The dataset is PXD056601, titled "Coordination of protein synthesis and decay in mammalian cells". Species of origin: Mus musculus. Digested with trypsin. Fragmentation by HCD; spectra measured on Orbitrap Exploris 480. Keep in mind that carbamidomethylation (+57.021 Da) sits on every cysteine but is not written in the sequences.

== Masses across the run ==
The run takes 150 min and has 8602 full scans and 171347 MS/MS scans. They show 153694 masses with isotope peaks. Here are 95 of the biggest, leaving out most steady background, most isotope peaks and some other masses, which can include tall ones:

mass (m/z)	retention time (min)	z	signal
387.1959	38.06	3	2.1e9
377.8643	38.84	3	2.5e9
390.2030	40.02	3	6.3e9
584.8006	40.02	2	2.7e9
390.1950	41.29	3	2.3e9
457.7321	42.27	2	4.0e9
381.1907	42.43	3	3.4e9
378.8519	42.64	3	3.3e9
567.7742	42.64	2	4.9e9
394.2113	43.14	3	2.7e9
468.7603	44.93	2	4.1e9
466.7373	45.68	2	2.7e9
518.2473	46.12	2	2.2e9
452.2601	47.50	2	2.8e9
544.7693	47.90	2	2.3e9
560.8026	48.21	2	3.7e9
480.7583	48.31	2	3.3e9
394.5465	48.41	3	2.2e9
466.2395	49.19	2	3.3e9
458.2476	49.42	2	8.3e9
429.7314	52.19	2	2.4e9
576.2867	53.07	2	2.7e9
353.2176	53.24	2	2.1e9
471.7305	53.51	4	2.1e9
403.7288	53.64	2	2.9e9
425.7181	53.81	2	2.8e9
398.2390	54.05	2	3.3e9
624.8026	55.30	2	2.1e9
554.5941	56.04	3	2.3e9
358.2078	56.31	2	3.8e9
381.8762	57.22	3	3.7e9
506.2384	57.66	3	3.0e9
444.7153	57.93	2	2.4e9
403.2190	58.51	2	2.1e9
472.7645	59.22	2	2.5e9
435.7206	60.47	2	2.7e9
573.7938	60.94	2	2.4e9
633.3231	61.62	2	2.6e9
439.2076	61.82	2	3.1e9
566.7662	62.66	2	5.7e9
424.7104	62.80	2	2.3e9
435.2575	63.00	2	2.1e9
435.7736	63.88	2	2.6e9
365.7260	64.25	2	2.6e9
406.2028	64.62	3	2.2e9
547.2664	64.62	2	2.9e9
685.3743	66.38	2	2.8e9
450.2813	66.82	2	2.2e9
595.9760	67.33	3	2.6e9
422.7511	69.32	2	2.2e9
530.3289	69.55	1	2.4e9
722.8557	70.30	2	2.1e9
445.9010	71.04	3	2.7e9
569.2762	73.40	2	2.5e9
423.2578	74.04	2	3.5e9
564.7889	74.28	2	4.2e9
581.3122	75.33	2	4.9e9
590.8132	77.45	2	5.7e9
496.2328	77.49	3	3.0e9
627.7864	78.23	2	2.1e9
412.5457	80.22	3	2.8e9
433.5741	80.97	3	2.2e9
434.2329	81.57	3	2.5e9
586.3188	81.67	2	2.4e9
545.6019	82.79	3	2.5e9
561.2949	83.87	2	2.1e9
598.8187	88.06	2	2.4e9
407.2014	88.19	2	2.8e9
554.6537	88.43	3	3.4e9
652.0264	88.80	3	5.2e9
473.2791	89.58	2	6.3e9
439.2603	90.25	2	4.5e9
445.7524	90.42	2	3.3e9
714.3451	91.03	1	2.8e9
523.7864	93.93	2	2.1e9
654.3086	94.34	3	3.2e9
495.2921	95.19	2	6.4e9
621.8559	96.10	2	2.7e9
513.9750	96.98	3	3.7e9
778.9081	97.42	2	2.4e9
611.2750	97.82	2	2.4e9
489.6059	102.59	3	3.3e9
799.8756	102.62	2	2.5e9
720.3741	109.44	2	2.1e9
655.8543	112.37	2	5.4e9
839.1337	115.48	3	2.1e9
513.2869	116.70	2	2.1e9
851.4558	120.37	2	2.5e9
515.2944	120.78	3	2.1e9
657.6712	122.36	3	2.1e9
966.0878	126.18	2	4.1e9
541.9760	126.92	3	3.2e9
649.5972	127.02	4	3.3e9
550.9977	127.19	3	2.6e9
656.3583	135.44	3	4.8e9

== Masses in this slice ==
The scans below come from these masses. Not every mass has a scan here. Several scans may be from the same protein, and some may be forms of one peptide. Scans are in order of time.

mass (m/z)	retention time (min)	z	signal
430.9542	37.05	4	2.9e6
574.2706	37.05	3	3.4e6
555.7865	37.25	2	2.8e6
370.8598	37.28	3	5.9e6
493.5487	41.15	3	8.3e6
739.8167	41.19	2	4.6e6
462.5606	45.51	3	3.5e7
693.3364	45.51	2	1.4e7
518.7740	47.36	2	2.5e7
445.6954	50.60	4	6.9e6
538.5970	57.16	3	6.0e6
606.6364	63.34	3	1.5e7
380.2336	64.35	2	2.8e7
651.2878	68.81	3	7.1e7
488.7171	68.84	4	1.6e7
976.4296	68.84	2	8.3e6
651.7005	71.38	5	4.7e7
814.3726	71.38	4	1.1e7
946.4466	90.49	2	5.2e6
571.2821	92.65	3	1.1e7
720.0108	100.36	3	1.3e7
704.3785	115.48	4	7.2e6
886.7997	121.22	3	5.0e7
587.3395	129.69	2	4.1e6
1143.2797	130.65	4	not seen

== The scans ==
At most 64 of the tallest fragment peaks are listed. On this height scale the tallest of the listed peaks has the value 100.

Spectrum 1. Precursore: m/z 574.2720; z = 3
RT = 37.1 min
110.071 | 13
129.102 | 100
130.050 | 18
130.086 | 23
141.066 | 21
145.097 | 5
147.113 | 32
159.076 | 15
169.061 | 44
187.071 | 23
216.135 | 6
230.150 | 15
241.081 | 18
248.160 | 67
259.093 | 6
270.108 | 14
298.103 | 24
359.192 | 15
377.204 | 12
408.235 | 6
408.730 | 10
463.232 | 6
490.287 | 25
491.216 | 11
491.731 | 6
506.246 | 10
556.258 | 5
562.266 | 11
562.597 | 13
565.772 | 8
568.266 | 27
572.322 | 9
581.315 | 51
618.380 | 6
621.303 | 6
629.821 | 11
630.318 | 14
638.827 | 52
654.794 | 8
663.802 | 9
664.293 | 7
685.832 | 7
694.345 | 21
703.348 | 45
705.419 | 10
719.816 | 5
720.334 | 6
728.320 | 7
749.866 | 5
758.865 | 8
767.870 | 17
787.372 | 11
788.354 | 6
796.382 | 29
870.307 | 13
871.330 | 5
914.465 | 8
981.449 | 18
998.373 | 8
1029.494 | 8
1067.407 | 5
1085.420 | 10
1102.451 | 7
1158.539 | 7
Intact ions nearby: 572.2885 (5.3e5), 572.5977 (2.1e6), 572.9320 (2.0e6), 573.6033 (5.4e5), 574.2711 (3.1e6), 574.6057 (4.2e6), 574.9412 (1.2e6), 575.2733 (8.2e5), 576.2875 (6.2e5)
Ion assignments:
- 147.113: y1
- 248.160: y2
- 377.204: y3
- 490.287: y4
- 618.380: y5
- 705.419: y6
- 581.315: y10++
- 638.827: y11++
- 703.348: y12++
- 767.870: y13++
- 796.382: y14++
- 187.071: b2
- 129.102: y1-H2O
- 130.086: y1-NH3
- 230.150: y2-H2O
- 359.192: y3-H2O
- 408.235: y7-H2O++
- 408.730: y7-NH3++
- 629.821: y11-H2O++
- 630.318: y11-NH3++
- 694.345: y12-H2O++
- 758.865: y13-H2O++
- 787.372: y14-H2O++
- 169.061: b2-H2O
- 298.103: b3-H2O
- 998.373: b9-H2O
- 1085.420: b10-H2O
- 663.802: b12-H2O++
- 664.293: b12-NH3++
- 728.320: b13-H2O++
- 159.076: a2
- 568.266: precursor-H2O+++
- 216.135: SK internal
- 241.081: EE-H2O internal
- 259.093: EE internal
ID: EGEEDGRDQSKLETK - confident, 99%

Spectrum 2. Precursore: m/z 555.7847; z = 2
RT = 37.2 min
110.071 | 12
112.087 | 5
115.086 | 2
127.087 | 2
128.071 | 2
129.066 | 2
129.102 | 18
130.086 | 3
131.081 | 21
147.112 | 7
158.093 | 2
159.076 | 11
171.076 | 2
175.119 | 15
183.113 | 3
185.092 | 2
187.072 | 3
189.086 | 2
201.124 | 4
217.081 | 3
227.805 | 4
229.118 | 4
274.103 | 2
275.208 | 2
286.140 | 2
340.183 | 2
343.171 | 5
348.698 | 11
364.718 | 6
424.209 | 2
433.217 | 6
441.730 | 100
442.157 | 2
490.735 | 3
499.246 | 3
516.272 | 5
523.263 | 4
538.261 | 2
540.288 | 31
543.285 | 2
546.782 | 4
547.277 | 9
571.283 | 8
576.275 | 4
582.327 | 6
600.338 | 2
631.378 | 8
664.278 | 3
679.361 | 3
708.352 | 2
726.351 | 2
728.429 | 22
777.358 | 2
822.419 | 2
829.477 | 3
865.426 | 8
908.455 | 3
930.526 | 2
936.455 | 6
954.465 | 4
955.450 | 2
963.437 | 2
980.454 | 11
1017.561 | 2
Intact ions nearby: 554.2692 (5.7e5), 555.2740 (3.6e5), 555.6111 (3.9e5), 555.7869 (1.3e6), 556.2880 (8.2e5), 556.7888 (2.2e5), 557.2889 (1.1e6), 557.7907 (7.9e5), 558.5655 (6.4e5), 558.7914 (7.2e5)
Ion assignments:
- 175.119: y1
- 540.288: y5
- 348.698: y6++
- 441.730: y8++
- 499.246: y9++
- 229.118: b2
- 286.140: b3
- 571.283: b5
- 936.455: b9
- 158.093: y1-NH3
- 523.263: y5-NH3
- 679.361: y6-NH3
- 340.183: y6-NH3++
- 865.426: y8-NH3
- 433.217: y8-NH3++
- 980.454: y9-NH3
- 490.735: y9-NH3++
- 201.124: a2
- 543.285: a5
- 908.455: a9
- 546.782: precursor-H2O++
- 547.277: precursor-NH3++
- 159.076: GE-CO internal
- 187.072: GE internal
- 343.171: GER internal
- 112.087: immonium R-NH3
ID: LDGERPGPNR - confident, 99%

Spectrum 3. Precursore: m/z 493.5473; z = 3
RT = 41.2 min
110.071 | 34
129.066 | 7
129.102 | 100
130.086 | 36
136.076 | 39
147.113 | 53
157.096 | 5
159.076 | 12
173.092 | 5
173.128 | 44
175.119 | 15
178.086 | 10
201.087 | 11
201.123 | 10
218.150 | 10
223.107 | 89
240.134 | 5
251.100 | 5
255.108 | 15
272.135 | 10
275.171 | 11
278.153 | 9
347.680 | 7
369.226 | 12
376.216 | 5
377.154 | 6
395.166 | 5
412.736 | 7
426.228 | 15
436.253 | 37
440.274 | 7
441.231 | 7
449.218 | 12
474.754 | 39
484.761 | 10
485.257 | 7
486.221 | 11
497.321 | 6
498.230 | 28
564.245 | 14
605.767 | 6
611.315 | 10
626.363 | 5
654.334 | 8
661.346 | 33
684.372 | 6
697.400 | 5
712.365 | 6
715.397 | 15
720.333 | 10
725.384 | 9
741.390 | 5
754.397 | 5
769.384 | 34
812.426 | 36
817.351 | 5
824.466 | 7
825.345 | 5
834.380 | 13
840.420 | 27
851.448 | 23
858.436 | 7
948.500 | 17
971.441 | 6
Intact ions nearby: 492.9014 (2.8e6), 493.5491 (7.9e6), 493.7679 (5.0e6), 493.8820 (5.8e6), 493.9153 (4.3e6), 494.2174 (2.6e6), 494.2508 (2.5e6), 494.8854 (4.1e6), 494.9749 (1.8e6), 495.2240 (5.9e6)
Ion assignments:
- 147.113: y1
- 278.153: y2
- 449.218: y4
- 564.245: y5
- 720.333: y7
- 834.380: y8
- 971.441: y9
- 486.221: y9++
- 251.100: b2
- 129.102: y1-H2O
- 130.086: y1-NH3
- 817.351: y8-NH3
- 605.767: y11-H2O++
- 223.107: a2
- 377.154: EQH-H2O internal
- 395.166: EQH internal
- 110.071: immonium H
- 136.076: immonium Y
ID: SYEQHNGVDGNMK - confident, 99%
Probable second peptide in the scan: TVAEMPPAQDHKR, charge 3, m/z 493.92; its peaks: y1 175.119, b2 201.123, y3 440.274, y6 754.397, y7 851.448, y8 948.500

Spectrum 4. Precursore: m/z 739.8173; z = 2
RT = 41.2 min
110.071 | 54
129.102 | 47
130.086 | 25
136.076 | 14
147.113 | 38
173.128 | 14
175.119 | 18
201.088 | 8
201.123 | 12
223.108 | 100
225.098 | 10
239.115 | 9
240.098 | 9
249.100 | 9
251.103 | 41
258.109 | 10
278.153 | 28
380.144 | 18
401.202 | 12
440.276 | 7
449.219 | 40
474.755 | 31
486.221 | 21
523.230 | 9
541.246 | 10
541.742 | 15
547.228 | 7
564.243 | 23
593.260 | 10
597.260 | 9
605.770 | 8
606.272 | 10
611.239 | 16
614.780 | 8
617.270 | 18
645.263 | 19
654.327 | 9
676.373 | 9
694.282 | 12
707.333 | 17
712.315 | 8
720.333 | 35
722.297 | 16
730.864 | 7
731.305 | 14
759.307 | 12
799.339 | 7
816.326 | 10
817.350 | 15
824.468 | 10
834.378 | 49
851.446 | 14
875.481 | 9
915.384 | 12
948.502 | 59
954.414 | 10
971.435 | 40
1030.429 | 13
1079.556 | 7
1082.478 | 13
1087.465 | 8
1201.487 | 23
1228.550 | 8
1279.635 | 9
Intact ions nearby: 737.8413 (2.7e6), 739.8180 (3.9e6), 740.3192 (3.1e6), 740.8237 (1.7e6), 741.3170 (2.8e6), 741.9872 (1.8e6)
Same neutral mass as scan 3, in a different charge state and at about the same time. Recurring here: that scan's y1, y2, y4, y5, y7, y8, y9 and y9++.
Ion assignments:
- 147.113: y1
- 278.153: y2
- 449.219: y4
- 564.243: y5
- 720.333: y7
- 834.378: y8
- 971.435: y9
- 486.221: y9++
- 1228.550: y11
- 614.780: y11++
- 251.103: b2
- 380.144: b3
- 645.263: b5
- 759.307: b6
- 816.326: b7
- 1030.429: b9
- 1201.487: b11
- 129.102: y1-H2O
- 130.086: y1-NH3
- 817.350: y8-NH3
- 954.414: y9-NH3
- 1082.478: y10-NH3
- 541.246: y10-H2O++
- 541.742: y10-NH3++
- 605.770: y11-H2O++
- 223.108: a2
- 617.270: a5
- 731.305: precursor-NH3++
- 240.098: EQ-H2O internal
- 258.109: EQ internal
- 110.071: immonium H
- 136.076: immonium Y
- 606.272: y11-H2O++ M+1
ID: SYEQHNGVDGNMK - confident, 99%

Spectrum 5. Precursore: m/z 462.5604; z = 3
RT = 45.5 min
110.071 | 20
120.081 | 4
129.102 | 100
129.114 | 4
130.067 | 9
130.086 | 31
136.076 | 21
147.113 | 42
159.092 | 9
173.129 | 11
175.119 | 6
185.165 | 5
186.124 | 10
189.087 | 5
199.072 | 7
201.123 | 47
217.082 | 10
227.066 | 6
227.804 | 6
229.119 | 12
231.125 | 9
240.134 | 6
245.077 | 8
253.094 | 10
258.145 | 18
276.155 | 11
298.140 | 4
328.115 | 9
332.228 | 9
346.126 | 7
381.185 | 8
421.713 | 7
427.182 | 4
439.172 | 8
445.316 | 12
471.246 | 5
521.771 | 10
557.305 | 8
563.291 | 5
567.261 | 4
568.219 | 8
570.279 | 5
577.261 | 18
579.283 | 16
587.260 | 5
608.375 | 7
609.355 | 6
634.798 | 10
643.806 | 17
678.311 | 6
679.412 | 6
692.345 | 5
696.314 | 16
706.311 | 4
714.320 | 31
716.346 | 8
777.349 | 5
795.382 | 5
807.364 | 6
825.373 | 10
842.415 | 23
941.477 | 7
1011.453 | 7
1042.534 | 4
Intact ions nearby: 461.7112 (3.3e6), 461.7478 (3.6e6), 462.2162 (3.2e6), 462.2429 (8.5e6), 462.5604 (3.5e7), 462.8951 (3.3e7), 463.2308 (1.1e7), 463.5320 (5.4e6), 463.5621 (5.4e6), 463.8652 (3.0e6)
Ion assignments:
- 147.113: y1
- 276.155: y2
- 577.261: y4
- 714.320: y5
- 842.415: y6
- 421.713: y6++
- 941.477: y7
- 471.246: y7++
- 1042.534: y8
- 521.771: y8++
- 579.283: y9++
- 643.806: y10++
- 229.119: b2
- 129.102: y1-H2O
- 130.086: y1-NH3
- 258.145: y2-H2O
- 130.067: y2-NH3++
- 696.314: y5-H2O
- 570.279: y9-H2O++
- 634.798: y10-H2O++
- 427.182: b4-H2O
- 201.123: a2
- 189.087: DT-CO internal
- 199.072: DT-H2O internal
- 217.082: DT internal
- 227.066: ED-H2O internal
- 245.077: ED internal
- 253.094: HD internal
- 328.115: EDT-H2O internal
- 346.126: EDT internal
- 381.185: KHD internal
- 439.172: HDW internal
- 568.219: HDWE internal
- 110.071: immonium H
- 159.092: immonium W
ID: VEDTVKHDWEK - confident, 99%
Probable second peptide in the scan: M[Oxidation]KETAEAYLGKK, charge 3, m/z 462.24; its peaks: y3 332.228, y4 445.316, y5 608.375, y6 679.412, b6 706.311, b7 777.349

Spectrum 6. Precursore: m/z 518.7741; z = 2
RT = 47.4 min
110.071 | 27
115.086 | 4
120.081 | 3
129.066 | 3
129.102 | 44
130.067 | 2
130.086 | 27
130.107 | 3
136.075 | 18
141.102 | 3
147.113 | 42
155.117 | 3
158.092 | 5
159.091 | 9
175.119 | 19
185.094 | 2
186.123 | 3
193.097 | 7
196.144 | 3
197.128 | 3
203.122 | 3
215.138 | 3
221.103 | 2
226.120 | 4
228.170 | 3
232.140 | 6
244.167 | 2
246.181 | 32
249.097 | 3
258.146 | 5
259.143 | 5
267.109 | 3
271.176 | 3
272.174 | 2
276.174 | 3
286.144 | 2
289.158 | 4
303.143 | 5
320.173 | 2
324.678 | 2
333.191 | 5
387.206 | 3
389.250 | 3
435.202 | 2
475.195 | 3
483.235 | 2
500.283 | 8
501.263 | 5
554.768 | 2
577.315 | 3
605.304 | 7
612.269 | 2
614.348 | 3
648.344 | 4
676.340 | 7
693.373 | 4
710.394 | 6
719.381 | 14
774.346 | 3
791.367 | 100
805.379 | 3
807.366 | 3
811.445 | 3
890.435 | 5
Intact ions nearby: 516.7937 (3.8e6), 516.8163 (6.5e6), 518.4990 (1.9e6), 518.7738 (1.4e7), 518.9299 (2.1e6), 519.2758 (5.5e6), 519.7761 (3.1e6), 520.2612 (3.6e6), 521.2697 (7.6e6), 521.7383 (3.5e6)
Ion assignments:
- 147.113: y1
- 246.181: y2
- 320.173: b2
- 435.202: b3
- 605.304: b5
- 676.340: b6
- 791.367: b7
- 890.435: b8
- 129.102: y1-H2O
- 130.086: y1-NH3
- 228.170: y2-H2O
- 303.143: b2-NH3
- 475.195: b4-NH3
- 774.346: b7-NH3
- 648.344: a6
- 136.075: immonium Y
- 130.107: y1-H2O M+1
ID: YRDGIADVK - confident, 99%

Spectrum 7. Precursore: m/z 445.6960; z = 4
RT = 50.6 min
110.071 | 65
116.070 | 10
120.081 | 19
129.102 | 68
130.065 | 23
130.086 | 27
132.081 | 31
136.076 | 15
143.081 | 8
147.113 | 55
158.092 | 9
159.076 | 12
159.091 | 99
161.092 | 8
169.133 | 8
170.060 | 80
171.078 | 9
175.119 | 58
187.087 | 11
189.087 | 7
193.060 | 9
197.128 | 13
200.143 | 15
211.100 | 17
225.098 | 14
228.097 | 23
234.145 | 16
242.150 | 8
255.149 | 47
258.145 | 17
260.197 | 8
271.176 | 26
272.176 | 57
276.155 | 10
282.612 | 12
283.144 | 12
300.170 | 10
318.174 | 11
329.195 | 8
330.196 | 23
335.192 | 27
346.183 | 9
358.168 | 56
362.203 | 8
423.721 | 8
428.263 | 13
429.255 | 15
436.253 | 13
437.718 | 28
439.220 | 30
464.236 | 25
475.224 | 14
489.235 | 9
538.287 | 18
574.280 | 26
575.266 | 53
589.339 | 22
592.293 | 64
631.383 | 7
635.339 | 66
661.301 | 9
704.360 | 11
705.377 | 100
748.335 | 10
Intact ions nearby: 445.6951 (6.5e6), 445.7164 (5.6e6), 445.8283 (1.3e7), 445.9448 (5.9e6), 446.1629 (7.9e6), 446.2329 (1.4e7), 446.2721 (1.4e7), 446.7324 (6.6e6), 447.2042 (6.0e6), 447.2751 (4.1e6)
Ion assignments:
- 175.119: y1
- 346.183: y3
- 475.224: y4
- 661.301: y5
- 748.335: y6
- 225.098: b2
- 282.612: b5++
- 158.092: y1-NH3
- 110.071: immonium H
- 159.091: immonium W
ID: HSSHDMLSHSWEGNR - confident, 99%
Probable second peptide in the scan: WLQETSK, charge 2, m/z 446.23; its peaks: y1 147.113, y2 234.145, b2 300.170, y3 335.192, y4 464.236, y5 592.293, y6 705.377

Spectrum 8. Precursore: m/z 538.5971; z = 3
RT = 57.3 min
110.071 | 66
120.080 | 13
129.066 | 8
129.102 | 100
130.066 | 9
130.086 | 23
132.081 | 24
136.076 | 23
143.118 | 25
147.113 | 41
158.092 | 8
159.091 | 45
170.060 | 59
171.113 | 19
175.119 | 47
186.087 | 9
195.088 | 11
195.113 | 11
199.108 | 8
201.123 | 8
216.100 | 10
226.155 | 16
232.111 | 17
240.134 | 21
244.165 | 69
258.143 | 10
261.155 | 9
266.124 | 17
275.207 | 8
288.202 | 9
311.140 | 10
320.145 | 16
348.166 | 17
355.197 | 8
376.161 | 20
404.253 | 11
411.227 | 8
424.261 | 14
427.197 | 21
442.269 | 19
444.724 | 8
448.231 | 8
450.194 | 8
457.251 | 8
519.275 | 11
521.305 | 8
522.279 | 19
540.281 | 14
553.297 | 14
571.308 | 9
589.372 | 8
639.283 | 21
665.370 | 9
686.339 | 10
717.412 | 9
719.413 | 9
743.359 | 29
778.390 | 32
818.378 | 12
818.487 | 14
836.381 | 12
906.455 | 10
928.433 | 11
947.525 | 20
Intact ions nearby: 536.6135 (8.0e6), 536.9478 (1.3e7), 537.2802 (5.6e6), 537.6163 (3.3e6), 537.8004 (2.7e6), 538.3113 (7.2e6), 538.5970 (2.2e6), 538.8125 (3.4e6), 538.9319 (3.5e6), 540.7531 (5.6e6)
Ion assignments:
- 147.113: y1
- 244.165: y2
- 442.269: y4
- 571.308: y5
- 928.433: y9
- 686.339: b5
- 743.359: b6
- 129.102: y1-H2O
- 130.086: y1-NH3
- 226.155: y2-H2O
- 424.261: y4-H2O
- 553.297: y5-H2O
- 427.197: b3-NH3
- 540.281: b4-NH3
- 159.091: immonium W
ID: WEKLEGQGDEPTPK - fairly confident, 90%

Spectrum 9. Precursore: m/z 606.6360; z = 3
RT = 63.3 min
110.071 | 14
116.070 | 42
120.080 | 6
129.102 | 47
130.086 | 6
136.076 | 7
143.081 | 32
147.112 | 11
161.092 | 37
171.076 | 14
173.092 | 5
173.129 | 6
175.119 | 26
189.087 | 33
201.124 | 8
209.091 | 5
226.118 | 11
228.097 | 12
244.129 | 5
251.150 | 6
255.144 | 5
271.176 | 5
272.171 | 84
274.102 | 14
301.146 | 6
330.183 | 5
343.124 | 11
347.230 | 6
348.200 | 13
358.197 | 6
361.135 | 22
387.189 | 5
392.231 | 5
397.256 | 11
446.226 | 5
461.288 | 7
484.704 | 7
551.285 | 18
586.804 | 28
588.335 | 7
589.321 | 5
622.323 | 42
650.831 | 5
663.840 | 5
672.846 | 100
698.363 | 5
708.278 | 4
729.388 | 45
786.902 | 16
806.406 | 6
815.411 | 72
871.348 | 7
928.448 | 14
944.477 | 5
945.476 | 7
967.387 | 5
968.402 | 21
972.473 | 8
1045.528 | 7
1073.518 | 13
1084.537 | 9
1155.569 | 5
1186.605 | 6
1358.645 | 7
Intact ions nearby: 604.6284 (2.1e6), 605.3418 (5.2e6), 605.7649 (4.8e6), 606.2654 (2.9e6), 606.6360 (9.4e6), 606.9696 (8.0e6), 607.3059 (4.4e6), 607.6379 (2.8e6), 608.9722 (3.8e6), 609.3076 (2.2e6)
Ion assignments:
- 175.119: y1
- 272.171: y2
- 358.197: y6++
- 945.476: y8
- 551.285: y10++
- 586.804: y11++
- 622.323: y12++
- 672.846: y13++
- 729.388: y14++
- 786.902: y15++
- 815.411: y16++
- 189.087: b2
- 361.135: b4
- 255.144: y2-NH3
- 698.363: y6-NH3
- 928.448: y8-NH3
- 1084.537: y10-NH3
- 1155.569: y11-NH3
- 663.840: y13-H2O++
- 806.406: y16-H2O++
- 171.076: b2-H2O
- 228.097: b3-H2O
- 343.124: b4-H2O
- 161.092: a2
- 143.081: AA internal
- 173.092: TA internal
- 173.129: VT-CO internal
- 201.124: VT internal
- 226.118: TAA-H2O internal
- 244.129: TAA internal
- 274.102: TGD internal
- 387.189: TGDI internal
ID: STGDITAAGVTEASREPR - confident, 99%

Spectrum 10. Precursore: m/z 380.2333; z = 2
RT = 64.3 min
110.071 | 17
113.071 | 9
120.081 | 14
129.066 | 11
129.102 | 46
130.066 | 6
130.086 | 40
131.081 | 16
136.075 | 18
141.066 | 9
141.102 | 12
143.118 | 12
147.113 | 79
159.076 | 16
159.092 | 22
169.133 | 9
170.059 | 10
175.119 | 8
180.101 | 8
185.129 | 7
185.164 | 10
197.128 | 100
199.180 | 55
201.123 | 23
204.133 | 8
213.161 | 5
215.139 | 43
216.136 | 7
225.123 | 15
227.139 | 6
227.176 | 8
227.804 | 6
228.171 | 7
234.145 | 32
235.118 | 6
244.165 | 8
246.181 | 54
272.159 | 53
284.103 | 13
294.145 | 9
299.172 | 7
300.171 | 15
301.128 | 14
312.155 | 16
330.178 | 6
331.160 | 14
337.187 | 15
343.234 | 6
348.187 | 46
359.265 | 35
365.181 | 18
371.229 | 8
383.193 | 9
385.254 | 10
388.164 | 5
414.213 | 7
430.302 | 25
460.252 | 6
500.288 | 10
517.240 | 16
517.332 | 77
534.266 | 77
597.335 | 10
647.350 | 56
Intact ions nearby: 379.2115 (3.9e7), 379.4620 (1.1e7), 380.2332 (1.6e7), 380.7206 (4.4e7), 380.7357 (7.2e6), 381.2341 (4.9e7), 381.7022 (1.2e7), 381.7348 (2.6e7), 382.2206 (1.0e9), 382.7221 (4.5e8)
Ion assignments:
- 147.113: y1
- 246.181: y2
- 359.265: y3
- 430.302: y4
- 517.332: y5
- 129.102: y1-H2O
- 130.086: y1-NH3
- 228.171: y2-H2O
- 225.123: b2-H2O
- 312.155: b3-H2O
- 383.193: b4-H2O
- 215.139: a2
- 371.229: precursor-H2O++
- 272.159: LSA internal
ID: ELSALVK - confident, 99%

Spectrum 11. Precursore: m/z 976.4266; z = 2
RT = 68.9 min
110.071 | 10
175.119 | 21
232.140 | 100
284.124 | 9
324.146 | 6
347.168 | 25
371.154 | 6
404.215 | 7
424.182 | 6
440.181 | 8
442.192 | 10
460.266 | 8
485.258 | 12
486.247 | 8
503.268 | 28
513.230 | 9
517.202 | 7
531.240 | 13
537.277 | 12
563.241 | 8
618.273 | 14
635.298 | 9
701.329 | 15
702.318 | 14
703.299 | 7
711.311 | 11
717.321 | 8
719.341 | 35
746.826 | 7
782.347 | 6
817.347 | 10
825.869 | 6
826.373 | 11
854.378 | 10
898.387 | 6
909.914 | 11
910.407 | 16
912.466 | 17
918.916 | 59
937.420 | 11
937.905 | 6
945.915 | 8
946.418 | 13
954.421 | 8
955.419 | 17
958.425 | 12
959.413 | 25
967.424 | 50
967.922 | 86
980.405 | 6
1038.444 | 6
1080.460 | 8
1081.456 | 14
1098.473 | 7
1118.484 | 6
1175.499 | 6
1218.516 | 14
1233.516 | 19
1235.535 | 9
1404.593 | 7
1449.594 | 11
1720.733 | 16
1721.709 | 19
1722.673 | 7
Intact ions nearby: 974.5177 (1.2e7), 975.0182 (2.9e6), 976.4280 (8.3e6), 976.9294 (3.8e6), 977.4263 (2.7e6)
Ion assignments:
- 175.119: y1
- 232.140: y2
- 347.168: y3
- 503.268: y4
- 719.341: y6
- 1098.473: y9
- 1235.535: y10
- 618.273: y10++
- 711.311: y11++
- 746.826: y12++
- 782.347: y13++
- 825.869: y14++
- 918.916: y16++
- 531.240: b6
- 717.321: b7
- 854.378: b8
- 955.419: b9
- 1118.484: b10
- 1233.516: b11
- 1449.594: b13
- 1720.733: b15
- 485.258: y4-H2O
- 486.247: y4-NH3
- 701.329: y6-H2O
- 702.318: y6-NH3
- 817.347: y7-NH3
- 980.405: y8-NH3
- 1080.460: y9-H2O
- 1081.456: y9-NH3
- 1218.516: y10-NH3
- 1404.593: y11-NH3
- 909.914: y16-H2O++
- 910.407: y16-NH3++
- 284.124: b3-H2O
- 371.154: b4-H2O
- 442.192: b5-H2O
- 513.230: b6-H2O
- 937.420: b9-H2O
- 967.424: precursor-H2O++
- 967.922: precursor-NH3++
- 324.146: WH internal
- 517.202: HTYD internal
- 110.071: immonium H
- 826.373: y14++ M+1
ID: DSVSAAWHTYDTDRDGR - confident, 99%

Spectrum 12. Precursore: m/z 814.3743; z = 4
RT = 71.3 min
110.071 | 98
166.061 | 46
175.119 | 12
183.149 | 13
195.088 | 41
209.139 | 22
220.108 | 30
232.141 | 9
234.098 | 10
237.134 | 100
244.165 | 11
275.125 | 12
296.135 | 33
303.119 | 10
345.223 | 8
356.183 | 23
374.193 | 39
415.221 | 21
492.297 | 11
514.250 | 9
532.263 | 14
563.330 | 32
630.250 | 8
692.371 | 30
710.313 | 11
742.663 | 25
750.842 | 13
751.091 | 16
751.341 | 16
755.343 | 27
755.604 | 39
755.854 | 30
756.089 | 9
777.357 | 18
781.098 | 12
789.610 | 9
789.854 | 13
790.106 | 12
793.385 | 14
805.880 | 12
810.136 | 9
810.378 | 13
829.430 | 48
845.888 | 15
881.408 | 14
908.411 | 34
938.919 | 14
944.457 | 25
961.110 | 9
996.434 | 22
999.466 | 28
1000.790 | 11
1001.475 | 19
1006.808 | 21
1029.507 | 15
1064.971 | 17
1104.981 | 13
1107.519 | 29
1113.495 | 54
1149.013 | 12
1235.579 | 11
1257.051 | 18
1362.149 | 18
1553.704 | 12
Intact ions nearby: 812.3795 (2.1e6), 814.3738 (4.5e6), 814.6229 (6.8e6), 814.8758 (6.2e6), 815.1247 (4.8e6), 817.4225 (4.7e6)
Ion assignments:
- 175.119: y1
- 232.141: y2
- 345.223: y3
- 492.297: y4
- 563.330: y5
- 692.371: y6
- 944.457: y8
- 1107.519: y9
- 1235.579: y10
- 1553.704: y13
- 777.357: y13++
- 845.888: y14++
- 881.408: y15++
- 938.919: y16++
- 996.434: y17++
- 1064.971: y18++
- 710.313: y18+++
- 1113.495: y19++
- 742.663: y19+++
- 1149.013: y20++
- 1257.051: y22++
- 908.411: y24+++
- 961.110: y26+++
- 755.343: y27++++
- 789.610: y28++++
- 237.134: b2
- 374.193: b3
- 532.263: b5
- 829.430: b8
- 415.221: b8++
- 1029.507: b10
- 1104.981: y19-NH3++
- 356.183: b3-H2O
- 514.250: b5-H2O
- 209.139: a2
- 195.088: HG internal
- 275.125: HH internal
- 296.135: HGT internal
- 110.071: immonium H
- 789.854: y28++++ M+1
- 790.106: y28++++ M+2
ID: VHHGTPLSEAPHDDAHGNFQYDHEAFLGR - confident, 99%

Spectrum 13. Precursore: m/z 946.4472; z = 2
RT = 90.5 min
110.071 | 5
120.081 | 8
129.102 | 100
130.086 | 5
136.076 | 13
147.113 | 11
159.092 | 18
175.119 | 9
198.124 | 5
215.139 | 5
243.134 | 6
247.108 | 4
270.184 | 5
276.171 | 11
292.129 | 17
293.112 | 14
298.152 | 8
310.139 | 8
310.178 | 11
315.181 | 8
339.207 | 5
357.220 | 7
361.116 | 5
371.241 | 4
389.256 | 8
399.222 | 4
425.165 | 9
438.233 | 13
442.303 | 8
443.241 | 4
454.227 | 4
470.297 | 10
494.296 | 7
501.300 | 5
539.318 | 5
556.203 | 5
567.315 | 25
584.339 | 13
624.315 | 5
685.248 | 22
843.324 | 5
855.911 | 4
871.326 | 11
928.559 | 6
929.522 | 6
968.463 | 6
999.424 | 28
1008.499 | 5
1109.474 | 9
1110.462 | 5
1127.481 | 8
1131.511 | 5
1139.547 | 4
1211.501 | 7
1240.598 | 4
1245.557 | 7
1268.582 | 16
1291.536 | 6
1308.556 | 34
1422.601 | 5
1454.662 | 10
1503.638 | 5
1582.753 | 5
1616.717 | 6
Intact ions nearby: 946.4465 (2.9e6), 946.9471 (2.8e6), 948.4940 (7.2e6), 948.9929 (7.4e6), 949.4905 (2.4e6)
Ion assignments:
- 310.139: y2
- 438.233: y3
- 624.315: y4
- 999.424: y7
- 1211.501: y9
- 1308.556: y10
- 1422.601: y11
- 470.297: b4
- 584.339: b5
- 1008.499: b9
- 1139.547: b10
- 1268.582: b11
- 1454.662: b12
- 1582.753: b13
- 855.911: b14++
- 292.129: y2-H2O
- 293.112: y2-NH3
- 1291.536: y10-NH3
- 567.315: b5-NH3
- 442.303: a4
- 425.165: PPDD internal
- 443.241: WKQ internal
- 454.227: EINP internal
- 685.248: PPDDME internal
- 136.076: immonium Y
- 159.092: immonium W
ID: KVEINPPDDMEWKQY - confident, 99%
Probable second peptide in the scan: FKLEENYNMNDALYK, charge 2, m/z 946.45; its peaks: y1 147.113, b2 276.171, y2 310.178, b3 389.256, y4 494.296, y9 1131.511, y10 1245.557, y12 1503.638, y13 1616.717

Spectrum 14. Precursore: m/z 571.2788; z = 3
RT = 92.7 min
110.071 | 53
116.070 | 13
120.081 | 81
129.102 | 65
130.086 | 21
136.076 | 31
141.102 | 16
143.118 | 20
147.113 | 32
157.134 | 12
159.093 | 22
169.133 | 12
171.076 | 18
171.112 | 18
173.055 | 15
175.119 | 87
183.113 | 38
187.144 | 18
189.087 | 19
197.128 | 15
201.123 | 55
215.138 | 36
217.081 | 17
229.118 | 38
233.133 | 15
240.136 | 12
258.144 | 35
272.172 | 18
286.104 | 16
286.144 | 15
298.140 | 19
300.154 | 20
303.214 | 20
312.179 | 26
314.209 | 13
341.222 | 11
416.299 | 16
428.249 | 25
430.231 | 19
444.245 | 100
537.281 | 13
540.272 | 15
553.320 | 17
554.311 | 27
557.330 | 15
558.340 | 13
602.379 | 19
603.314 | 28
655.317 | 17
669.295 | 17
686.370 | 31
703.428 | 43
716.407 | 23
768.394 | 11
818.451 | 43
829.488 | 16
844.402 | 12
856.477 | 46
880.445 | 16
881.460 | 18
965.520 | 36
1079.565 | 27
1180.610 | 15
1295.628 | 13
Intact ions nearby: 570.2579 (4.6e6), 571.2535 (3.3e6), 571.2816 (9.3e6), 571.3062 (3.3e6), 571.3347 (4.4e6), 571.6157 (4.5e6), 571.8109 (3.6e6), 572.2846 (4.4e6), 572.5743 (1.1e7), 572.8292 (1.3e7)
Ion assignments:
- 175.119: y1
- 303.214: y2
- 416.299: y3
- 602.379: y4
- 703.428: y5
- 818.451: y6
- 965.520: y7
- 1079.565: y8
- 1180.610: y9
- 1295.628: y10
- 229.118: b2
- 298.140: b3-H2O
- 201.123: a2
- 120.081: immonium F
- 159.093: immonium W
ID: LDSTDTNFDTWIKR - confident, 99%

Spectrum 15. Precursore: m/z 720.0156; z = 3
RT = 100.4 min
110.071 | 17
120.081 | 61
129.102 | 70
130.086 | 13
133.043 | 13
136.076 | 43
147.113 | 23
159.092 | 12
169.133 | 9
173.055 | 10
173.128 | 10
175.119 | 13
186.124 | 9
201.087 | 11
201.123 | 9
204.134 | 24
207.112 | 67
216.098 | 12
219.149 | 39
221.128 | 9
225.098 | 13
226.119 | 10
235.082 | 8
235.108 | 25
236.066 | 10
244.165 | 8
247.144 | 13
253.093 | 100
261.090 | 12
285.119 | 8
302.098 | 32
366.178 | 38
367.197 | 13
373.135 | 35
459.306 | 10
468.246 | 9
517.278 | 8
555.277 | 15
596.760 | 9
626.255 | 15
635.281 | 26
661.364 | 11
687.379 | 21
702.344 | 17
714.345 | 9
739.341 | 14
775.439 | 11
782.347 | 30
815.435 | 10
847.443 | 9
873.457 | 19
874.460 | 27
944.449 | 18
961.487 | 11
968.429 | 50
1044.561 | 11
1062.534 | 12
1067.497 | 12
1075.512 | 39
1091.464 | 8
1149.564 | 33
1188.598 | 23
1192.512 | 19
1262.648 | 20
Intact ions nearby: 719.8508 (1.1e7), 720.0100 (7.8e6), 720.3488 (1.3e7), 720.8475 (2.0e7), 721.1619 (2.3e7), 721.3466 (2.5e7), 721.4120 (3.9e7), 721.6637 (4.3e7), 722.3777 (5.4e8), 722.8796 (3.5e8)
Ion assignments:
- 175.119: y1
- 459.306: y4
- 661.364: y6
- 847.443: y7
- 961.487: y8
- 1062.534: y9
- 1149.564: y10
- 1262.648: y11
- 235.108: b2
- 207.112: a2
- 714.345: precursor-NH3+++
- 216.098: GGT internal
- 120.081: immonium F
- 159.092: immonium W
ID: SFMESGGTVLSTNWSDVGKR - fairly confident, 90%
Probable second peptide in the scan: DHIMEIFSTYGK, charge 2, m/z 720.85; its peaks: y1 147.113, y2 204.134, b2 253.093, b3 366.178, y3 367.197, y4 468.246, y5 555.277, y6 702.344, b6 739.341, y7 815.435, y9 1075.512, y10 1188.598

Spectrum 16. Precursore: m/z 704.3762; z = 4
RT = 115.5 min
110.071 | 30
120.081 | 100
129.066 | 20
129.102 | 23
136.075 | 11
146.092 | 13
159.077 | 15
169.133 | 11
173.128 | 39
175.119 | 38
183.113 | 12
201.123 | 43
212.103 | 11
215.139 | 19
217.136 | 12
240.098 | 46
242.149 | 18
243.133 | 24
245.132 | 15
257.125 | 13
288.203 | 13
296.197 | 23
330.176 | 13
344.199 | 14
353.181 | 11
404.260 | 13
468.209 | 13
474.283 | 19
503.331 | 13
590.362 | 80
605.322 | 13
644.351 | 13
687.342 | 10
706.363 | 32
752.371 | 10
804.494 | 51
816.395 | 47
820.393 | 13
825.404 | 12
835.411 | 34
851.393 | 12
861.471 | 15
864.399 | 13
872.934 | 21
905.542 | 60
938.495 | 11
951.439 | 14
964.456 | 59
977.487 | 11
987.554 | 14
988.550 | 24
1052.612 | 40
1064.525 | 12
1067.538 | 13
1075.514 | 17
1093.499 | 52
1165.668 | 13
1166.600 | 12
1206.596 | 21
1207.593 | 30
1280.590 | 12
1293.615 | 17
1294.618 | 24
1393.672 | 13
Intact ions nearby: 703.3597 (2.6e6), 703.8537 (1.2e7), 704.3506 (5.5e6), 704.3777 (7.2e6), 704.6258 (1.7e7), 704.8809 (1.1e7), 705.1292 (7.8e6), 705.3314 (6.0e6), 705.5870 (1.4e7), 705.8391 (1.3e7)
Ion assignments:
- 175.119: y1
- 404.260: y3
- 503.331: y4
- 590.362: y5
- 804.494: y7
- 905.542: y8
- 1052.612: y9
- 861.471: y15++
- 257.125: b2
- 825.404: b15++
- 240.098: b2-NH3
- 353.181: b3-NH3
- 468.209: b4-NH3
- 938.495: b9-H2O
- 752.371: b14-NH3++
- 816.395: b15-H2O++
- 872.934: b16-H2O++
- 215.139: TI internal
- 242.149: QL internal
- 243.133: EI internal
- 110.071: immonium H
- 120.081: immonium F
ID: QQLDSTIGIHPVCAEIFTTLSVTKR - fairly confident, 90%
Probable second peptide in the scan: LSLEEETMWLR, charge 2, m/z 703.85; its peaks: b2 201.123, y2 288.203, y3 474.283, y4 605.322, y6 835.411, y7 964.456, y8 1093.499, y10 1293.615

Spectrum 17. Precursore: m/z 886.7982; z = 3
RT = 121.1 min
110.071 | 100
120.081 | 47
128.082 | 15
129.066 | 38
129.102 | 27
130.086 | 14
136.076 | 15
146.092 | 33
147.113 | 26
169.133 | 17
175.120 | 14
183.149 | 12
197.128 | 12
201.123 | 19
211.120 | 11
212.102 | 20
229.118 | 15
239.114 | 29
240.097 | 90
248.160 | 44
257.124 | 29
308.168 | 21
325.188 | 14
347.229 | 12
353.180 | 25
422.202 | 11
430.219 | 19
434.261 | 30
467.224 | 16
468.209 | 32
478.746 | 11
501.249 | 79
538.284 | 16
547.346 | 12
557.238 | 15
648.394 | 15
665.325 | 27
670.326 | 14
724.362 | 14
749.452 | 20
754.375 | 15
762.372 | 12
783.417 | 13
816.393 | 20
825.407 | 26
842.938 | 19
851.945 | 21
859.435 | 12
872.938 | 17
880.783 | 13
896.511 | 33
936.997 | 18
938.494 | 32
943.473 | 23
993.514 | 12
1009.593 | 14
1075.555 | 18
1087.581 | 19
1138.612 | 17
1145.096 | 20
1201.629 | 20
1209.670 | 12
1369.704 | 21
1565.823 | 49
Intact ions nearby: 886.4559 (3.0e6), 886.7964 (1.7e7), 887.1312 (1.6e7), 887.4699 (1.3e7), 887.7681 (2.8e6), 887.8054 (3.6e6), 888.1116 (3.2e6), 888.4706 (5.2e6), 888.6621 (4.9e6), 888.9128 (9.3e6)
Against scan 16, the neutral mass is about 156.10 Da lighter. Recurring here: scan 16's b2 and b15++. Moved by the same mass: that scan's y3 to 248.160 (y2 here), y4 to 347.229 (y3 here), y5 to 434.261 (y4 here), y7 to 648.394 (y6 here), y9 to 896.511 (y8 here).
Ion assignments:
- 147.113: y1
- 248.160: y2
- 347.229: y3
- 434.261: y4
- 547.346: y5
- 648.394: y6
- 896.511: y8
- 1009.593: y9
- 1209.670: y11
- 1369.704: y12
- 1565.823: y14
- 783.417: y14++
- 851.945: y15++
- 936.997: y17++
- 1087.581: y20++
- 1145.096: y21++
- 1201.629: y22++
- 257.124: b2
- 825.407: b15++
- 129.102: y1-H2O
- 130.086: y1-NH3
- 842.938: y15-H2O++
- 239.114: b2-H2O
- 240.097: b2-NH3
- 353.180: b3-NH3
- 467.224: b4-H2O
- 468.209: b4-NH3
- 938.494: b9-H2O
- 1075.555: b10-H2O
- 538.284: b10-H2O++
- 816.393: b15-H2O++
- 872.938: b16-H2O++
- 169.133: PV-CO internal
- 197.128: PV internal
- 201.123: LS internal
- 229.118: LD internal
- 557.238: PVCAE internal
- 670.326: PVCAEI internal
- 110.071: immonium H
- 120.081: immonium F
ID: QQLDSTIGIHPVCAEIFTTLSVTK - confident, 99%

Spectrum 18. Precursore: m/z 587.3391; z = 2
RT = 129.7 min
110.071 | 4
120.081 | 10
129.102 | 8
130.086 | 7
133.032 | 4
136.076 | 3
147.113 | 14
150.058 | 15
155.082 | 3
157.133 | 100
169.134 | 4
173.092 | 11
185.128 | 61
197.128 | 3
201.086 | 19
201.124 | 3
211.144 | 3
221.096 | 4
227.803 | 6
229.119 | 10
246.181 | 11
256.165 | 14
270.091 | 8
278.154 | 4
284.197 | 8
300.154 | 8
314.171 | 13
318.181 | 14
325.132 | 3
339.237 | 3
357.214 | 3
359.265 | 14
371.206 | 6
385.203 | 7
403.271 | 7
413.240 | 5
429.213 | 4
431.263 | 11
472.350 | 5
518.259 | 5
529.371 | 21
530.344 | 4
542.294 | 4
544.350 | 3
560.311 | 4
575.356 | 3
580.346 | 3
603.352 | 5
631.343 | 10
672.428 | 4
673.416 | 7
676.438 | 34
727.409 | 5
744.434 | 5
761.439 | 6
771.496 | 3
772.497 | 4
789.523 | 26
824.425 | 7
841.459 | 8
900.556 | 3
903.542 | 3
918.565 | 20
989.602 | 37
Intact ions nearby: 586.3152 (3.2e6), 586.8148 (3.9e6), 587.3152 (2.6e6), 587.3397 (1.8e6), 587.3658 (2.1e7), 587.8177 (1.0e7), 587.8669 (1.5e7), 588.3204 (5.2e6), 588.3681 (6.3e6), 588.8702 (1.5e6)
Ion assignments:
- 147.113: y1
- 278.154: y2
- 575.356: y5
- 761.439: y6
- 229.119: b2
- 300.154: b3
- 413.240: b4
- 129.102: y1-H2O
- 130.086: y1-NH3
- 201.124: a2
ID: LDALWALIMK - fairly confident, 90%
Probable second peptide in the scan: ALAELFGLLVK, charge 2, m/z 587.37; its peaks: b2 185.128, y2 246.181, b3 256.165, y3 359.265, y4 472.350, y5 529.371, y6 676.438, y7 789.523, y8 918.565, y9 989.602

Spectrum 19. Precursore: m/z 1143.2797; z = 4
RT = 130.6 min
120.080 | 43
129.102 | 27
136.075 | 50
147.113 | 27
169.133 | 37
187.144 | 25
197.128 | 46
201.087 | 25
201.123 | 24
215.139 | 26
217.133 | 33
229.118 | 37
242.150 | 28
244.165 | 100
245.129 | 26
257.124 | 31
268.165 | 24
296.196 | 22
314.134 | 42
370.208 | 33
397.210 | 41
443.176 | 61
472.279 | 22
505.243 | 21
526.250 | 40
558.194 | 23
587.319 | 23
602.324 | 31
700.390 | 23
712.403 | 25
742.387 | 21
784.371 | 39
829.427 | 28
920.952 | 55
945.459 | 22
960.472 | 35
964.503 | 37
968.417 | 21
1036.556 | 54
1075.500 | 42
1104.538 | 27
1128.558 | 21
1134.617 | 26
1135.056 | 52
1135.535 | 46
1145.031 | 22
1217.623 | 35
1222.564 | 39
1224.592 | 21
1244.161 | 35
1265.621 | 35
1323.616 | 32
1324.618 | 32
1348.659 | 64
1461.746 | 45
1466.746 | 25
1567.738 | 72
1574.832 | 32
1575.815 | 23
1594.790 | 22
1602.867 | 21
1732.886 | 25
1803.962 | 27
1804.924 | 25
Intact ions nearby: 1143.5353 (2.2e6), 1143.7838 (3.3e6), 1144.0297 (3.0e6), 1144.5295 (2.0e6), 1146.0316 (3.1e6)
Ion assignments:
- 147.113: y1
- 244.165: y2
- 472.279: y4
- 700.390: y6
- 829.427: y7
- 960.472: y8
- 1075.500: y9
- 1222.564: y10
- 1323.616: y11
- 1567.738: y13
- 784.371: y13++
- 215.139: b2
- 964.503: b9
- 1466.746: b13
- 1594.790: b14
- 129.102: y1-H2O
- 197.128: b2-H2O
- 296.196: b3-H2O
- 187.144: a2
- 268.165: PVA internal
- 314.134: DPT internal
- 397.210: EPVA internal
- 443.176: PTDE internal
- 526.250: PVAEE internal
- 120.080: immonium F
- 136.075: immonium Y
- 1324.618: y11 M+1
ID: ITVEEALAHPYLEQYYDPTDEPVAEEPFTFDMELDDLPK - fairly confident, 90%

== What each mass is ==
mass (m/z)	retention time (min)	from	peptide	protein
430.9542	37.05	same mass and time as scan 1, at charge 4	EGEEDGRDQSKLETK	Mta1
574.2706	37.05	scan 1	EGEEDGRDQSKLETK	Mta1
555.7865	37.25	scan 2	LDGERPGPNR	Mta1
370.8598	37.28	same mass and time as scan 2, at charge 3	LDGERPGPNR	Mta1
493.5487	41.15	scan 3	SYEQHNGVDGNMK	Mta1
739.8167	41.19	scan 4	SYEQHNGVDGNMK	Mta1
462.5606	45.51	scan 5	VEDTVKHDWEK	Txnrd1
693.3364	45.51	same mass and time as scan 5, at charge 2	VEDTVKHDWEK	Txnrd1
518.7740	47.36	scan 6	YRDGIADVK	Sugt1
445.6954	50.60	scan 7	HSSHDMLSHSWEGNR	Tjp2
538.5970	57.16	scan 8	WEKLEGQGDEPTPK	Sugt1
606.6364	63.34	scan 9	STGDITAAGVTEASREPR	Tjp2
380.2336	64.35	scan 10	ELSALVK	Sugt1
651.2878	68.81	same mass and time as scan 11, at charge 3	DSVSAAWHTYDTDRDGR	Rcn3
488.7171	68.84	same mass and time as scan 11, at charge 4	DSVSAAWHTYDTDRDGR	Rcn3
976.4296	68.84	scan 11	DSVSAAWHTYDTDRDGR	Rcn3
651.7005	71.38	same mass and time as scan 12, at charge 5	VHHGTPLSEAPHDDAHGNFQYDHEAFLGR	Rcn3
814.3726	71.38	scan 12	VHHGTPLSEAPHDDAHGNFQYDHEAFLGR	Rcn3
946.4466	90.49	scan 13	KVEINPPDDMEWKQY	Sugt1
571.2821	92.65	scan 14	LDSTDTNFDTWIKR	Sugt1
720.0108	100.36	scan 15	SFMESGGTVLSTNWSDVGKR	Sugt1
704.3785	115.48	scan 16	QQLDSTIGIHPVCAEIFTTLSVTKR	Txnrd1
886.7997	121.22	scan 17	QQLDSTIGIHPVCAEIFTTLSVTK	Txnrd1
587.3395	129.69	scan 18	LDALWALIMK	Antxr2
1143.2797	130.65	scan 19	ITVEEALAHPYLEQYYDPTDEPVAEEPFTFDMELDDLPK	Mapk3

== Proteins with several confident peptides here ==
- Scans 1, 2, 3 and 4: 3 peptides of Metastasis-associated protein MTA1 (Mta1, Q8K4B0). These scans cover residues 183-197, 436-445 and 584-596 of its 715 residues.
- Scans 5, 16 and 17: 3 peptides of Thioredoxin reductase 1, cytoplasmic (Txnrd1, Q9JMH6). These scans cover residues 204-214 and 577-601 of its 613 residues.
- Scans 6, 8, 10, 13, 14 and 15: 6 peptides of Protein SGT1 homolog (Sugt1, Q9CX34). These scans cover residues 61-69, 108-121, 176-182, 225-238 and 302-336 of its 336 residues.
- Scans 7 and 9: 2 peptides of Tight junction protein 2 (Tjp2, Q9Z0U1). These scans cover residues 138-152 and 441-458 of its 1167 residues.
- Scans 11 and 12: 2 peptides of Reticulocalbin-3 (Rcn3, Q8BH97). These scans cover residues 34-62 and 116-132 of its 328 residues.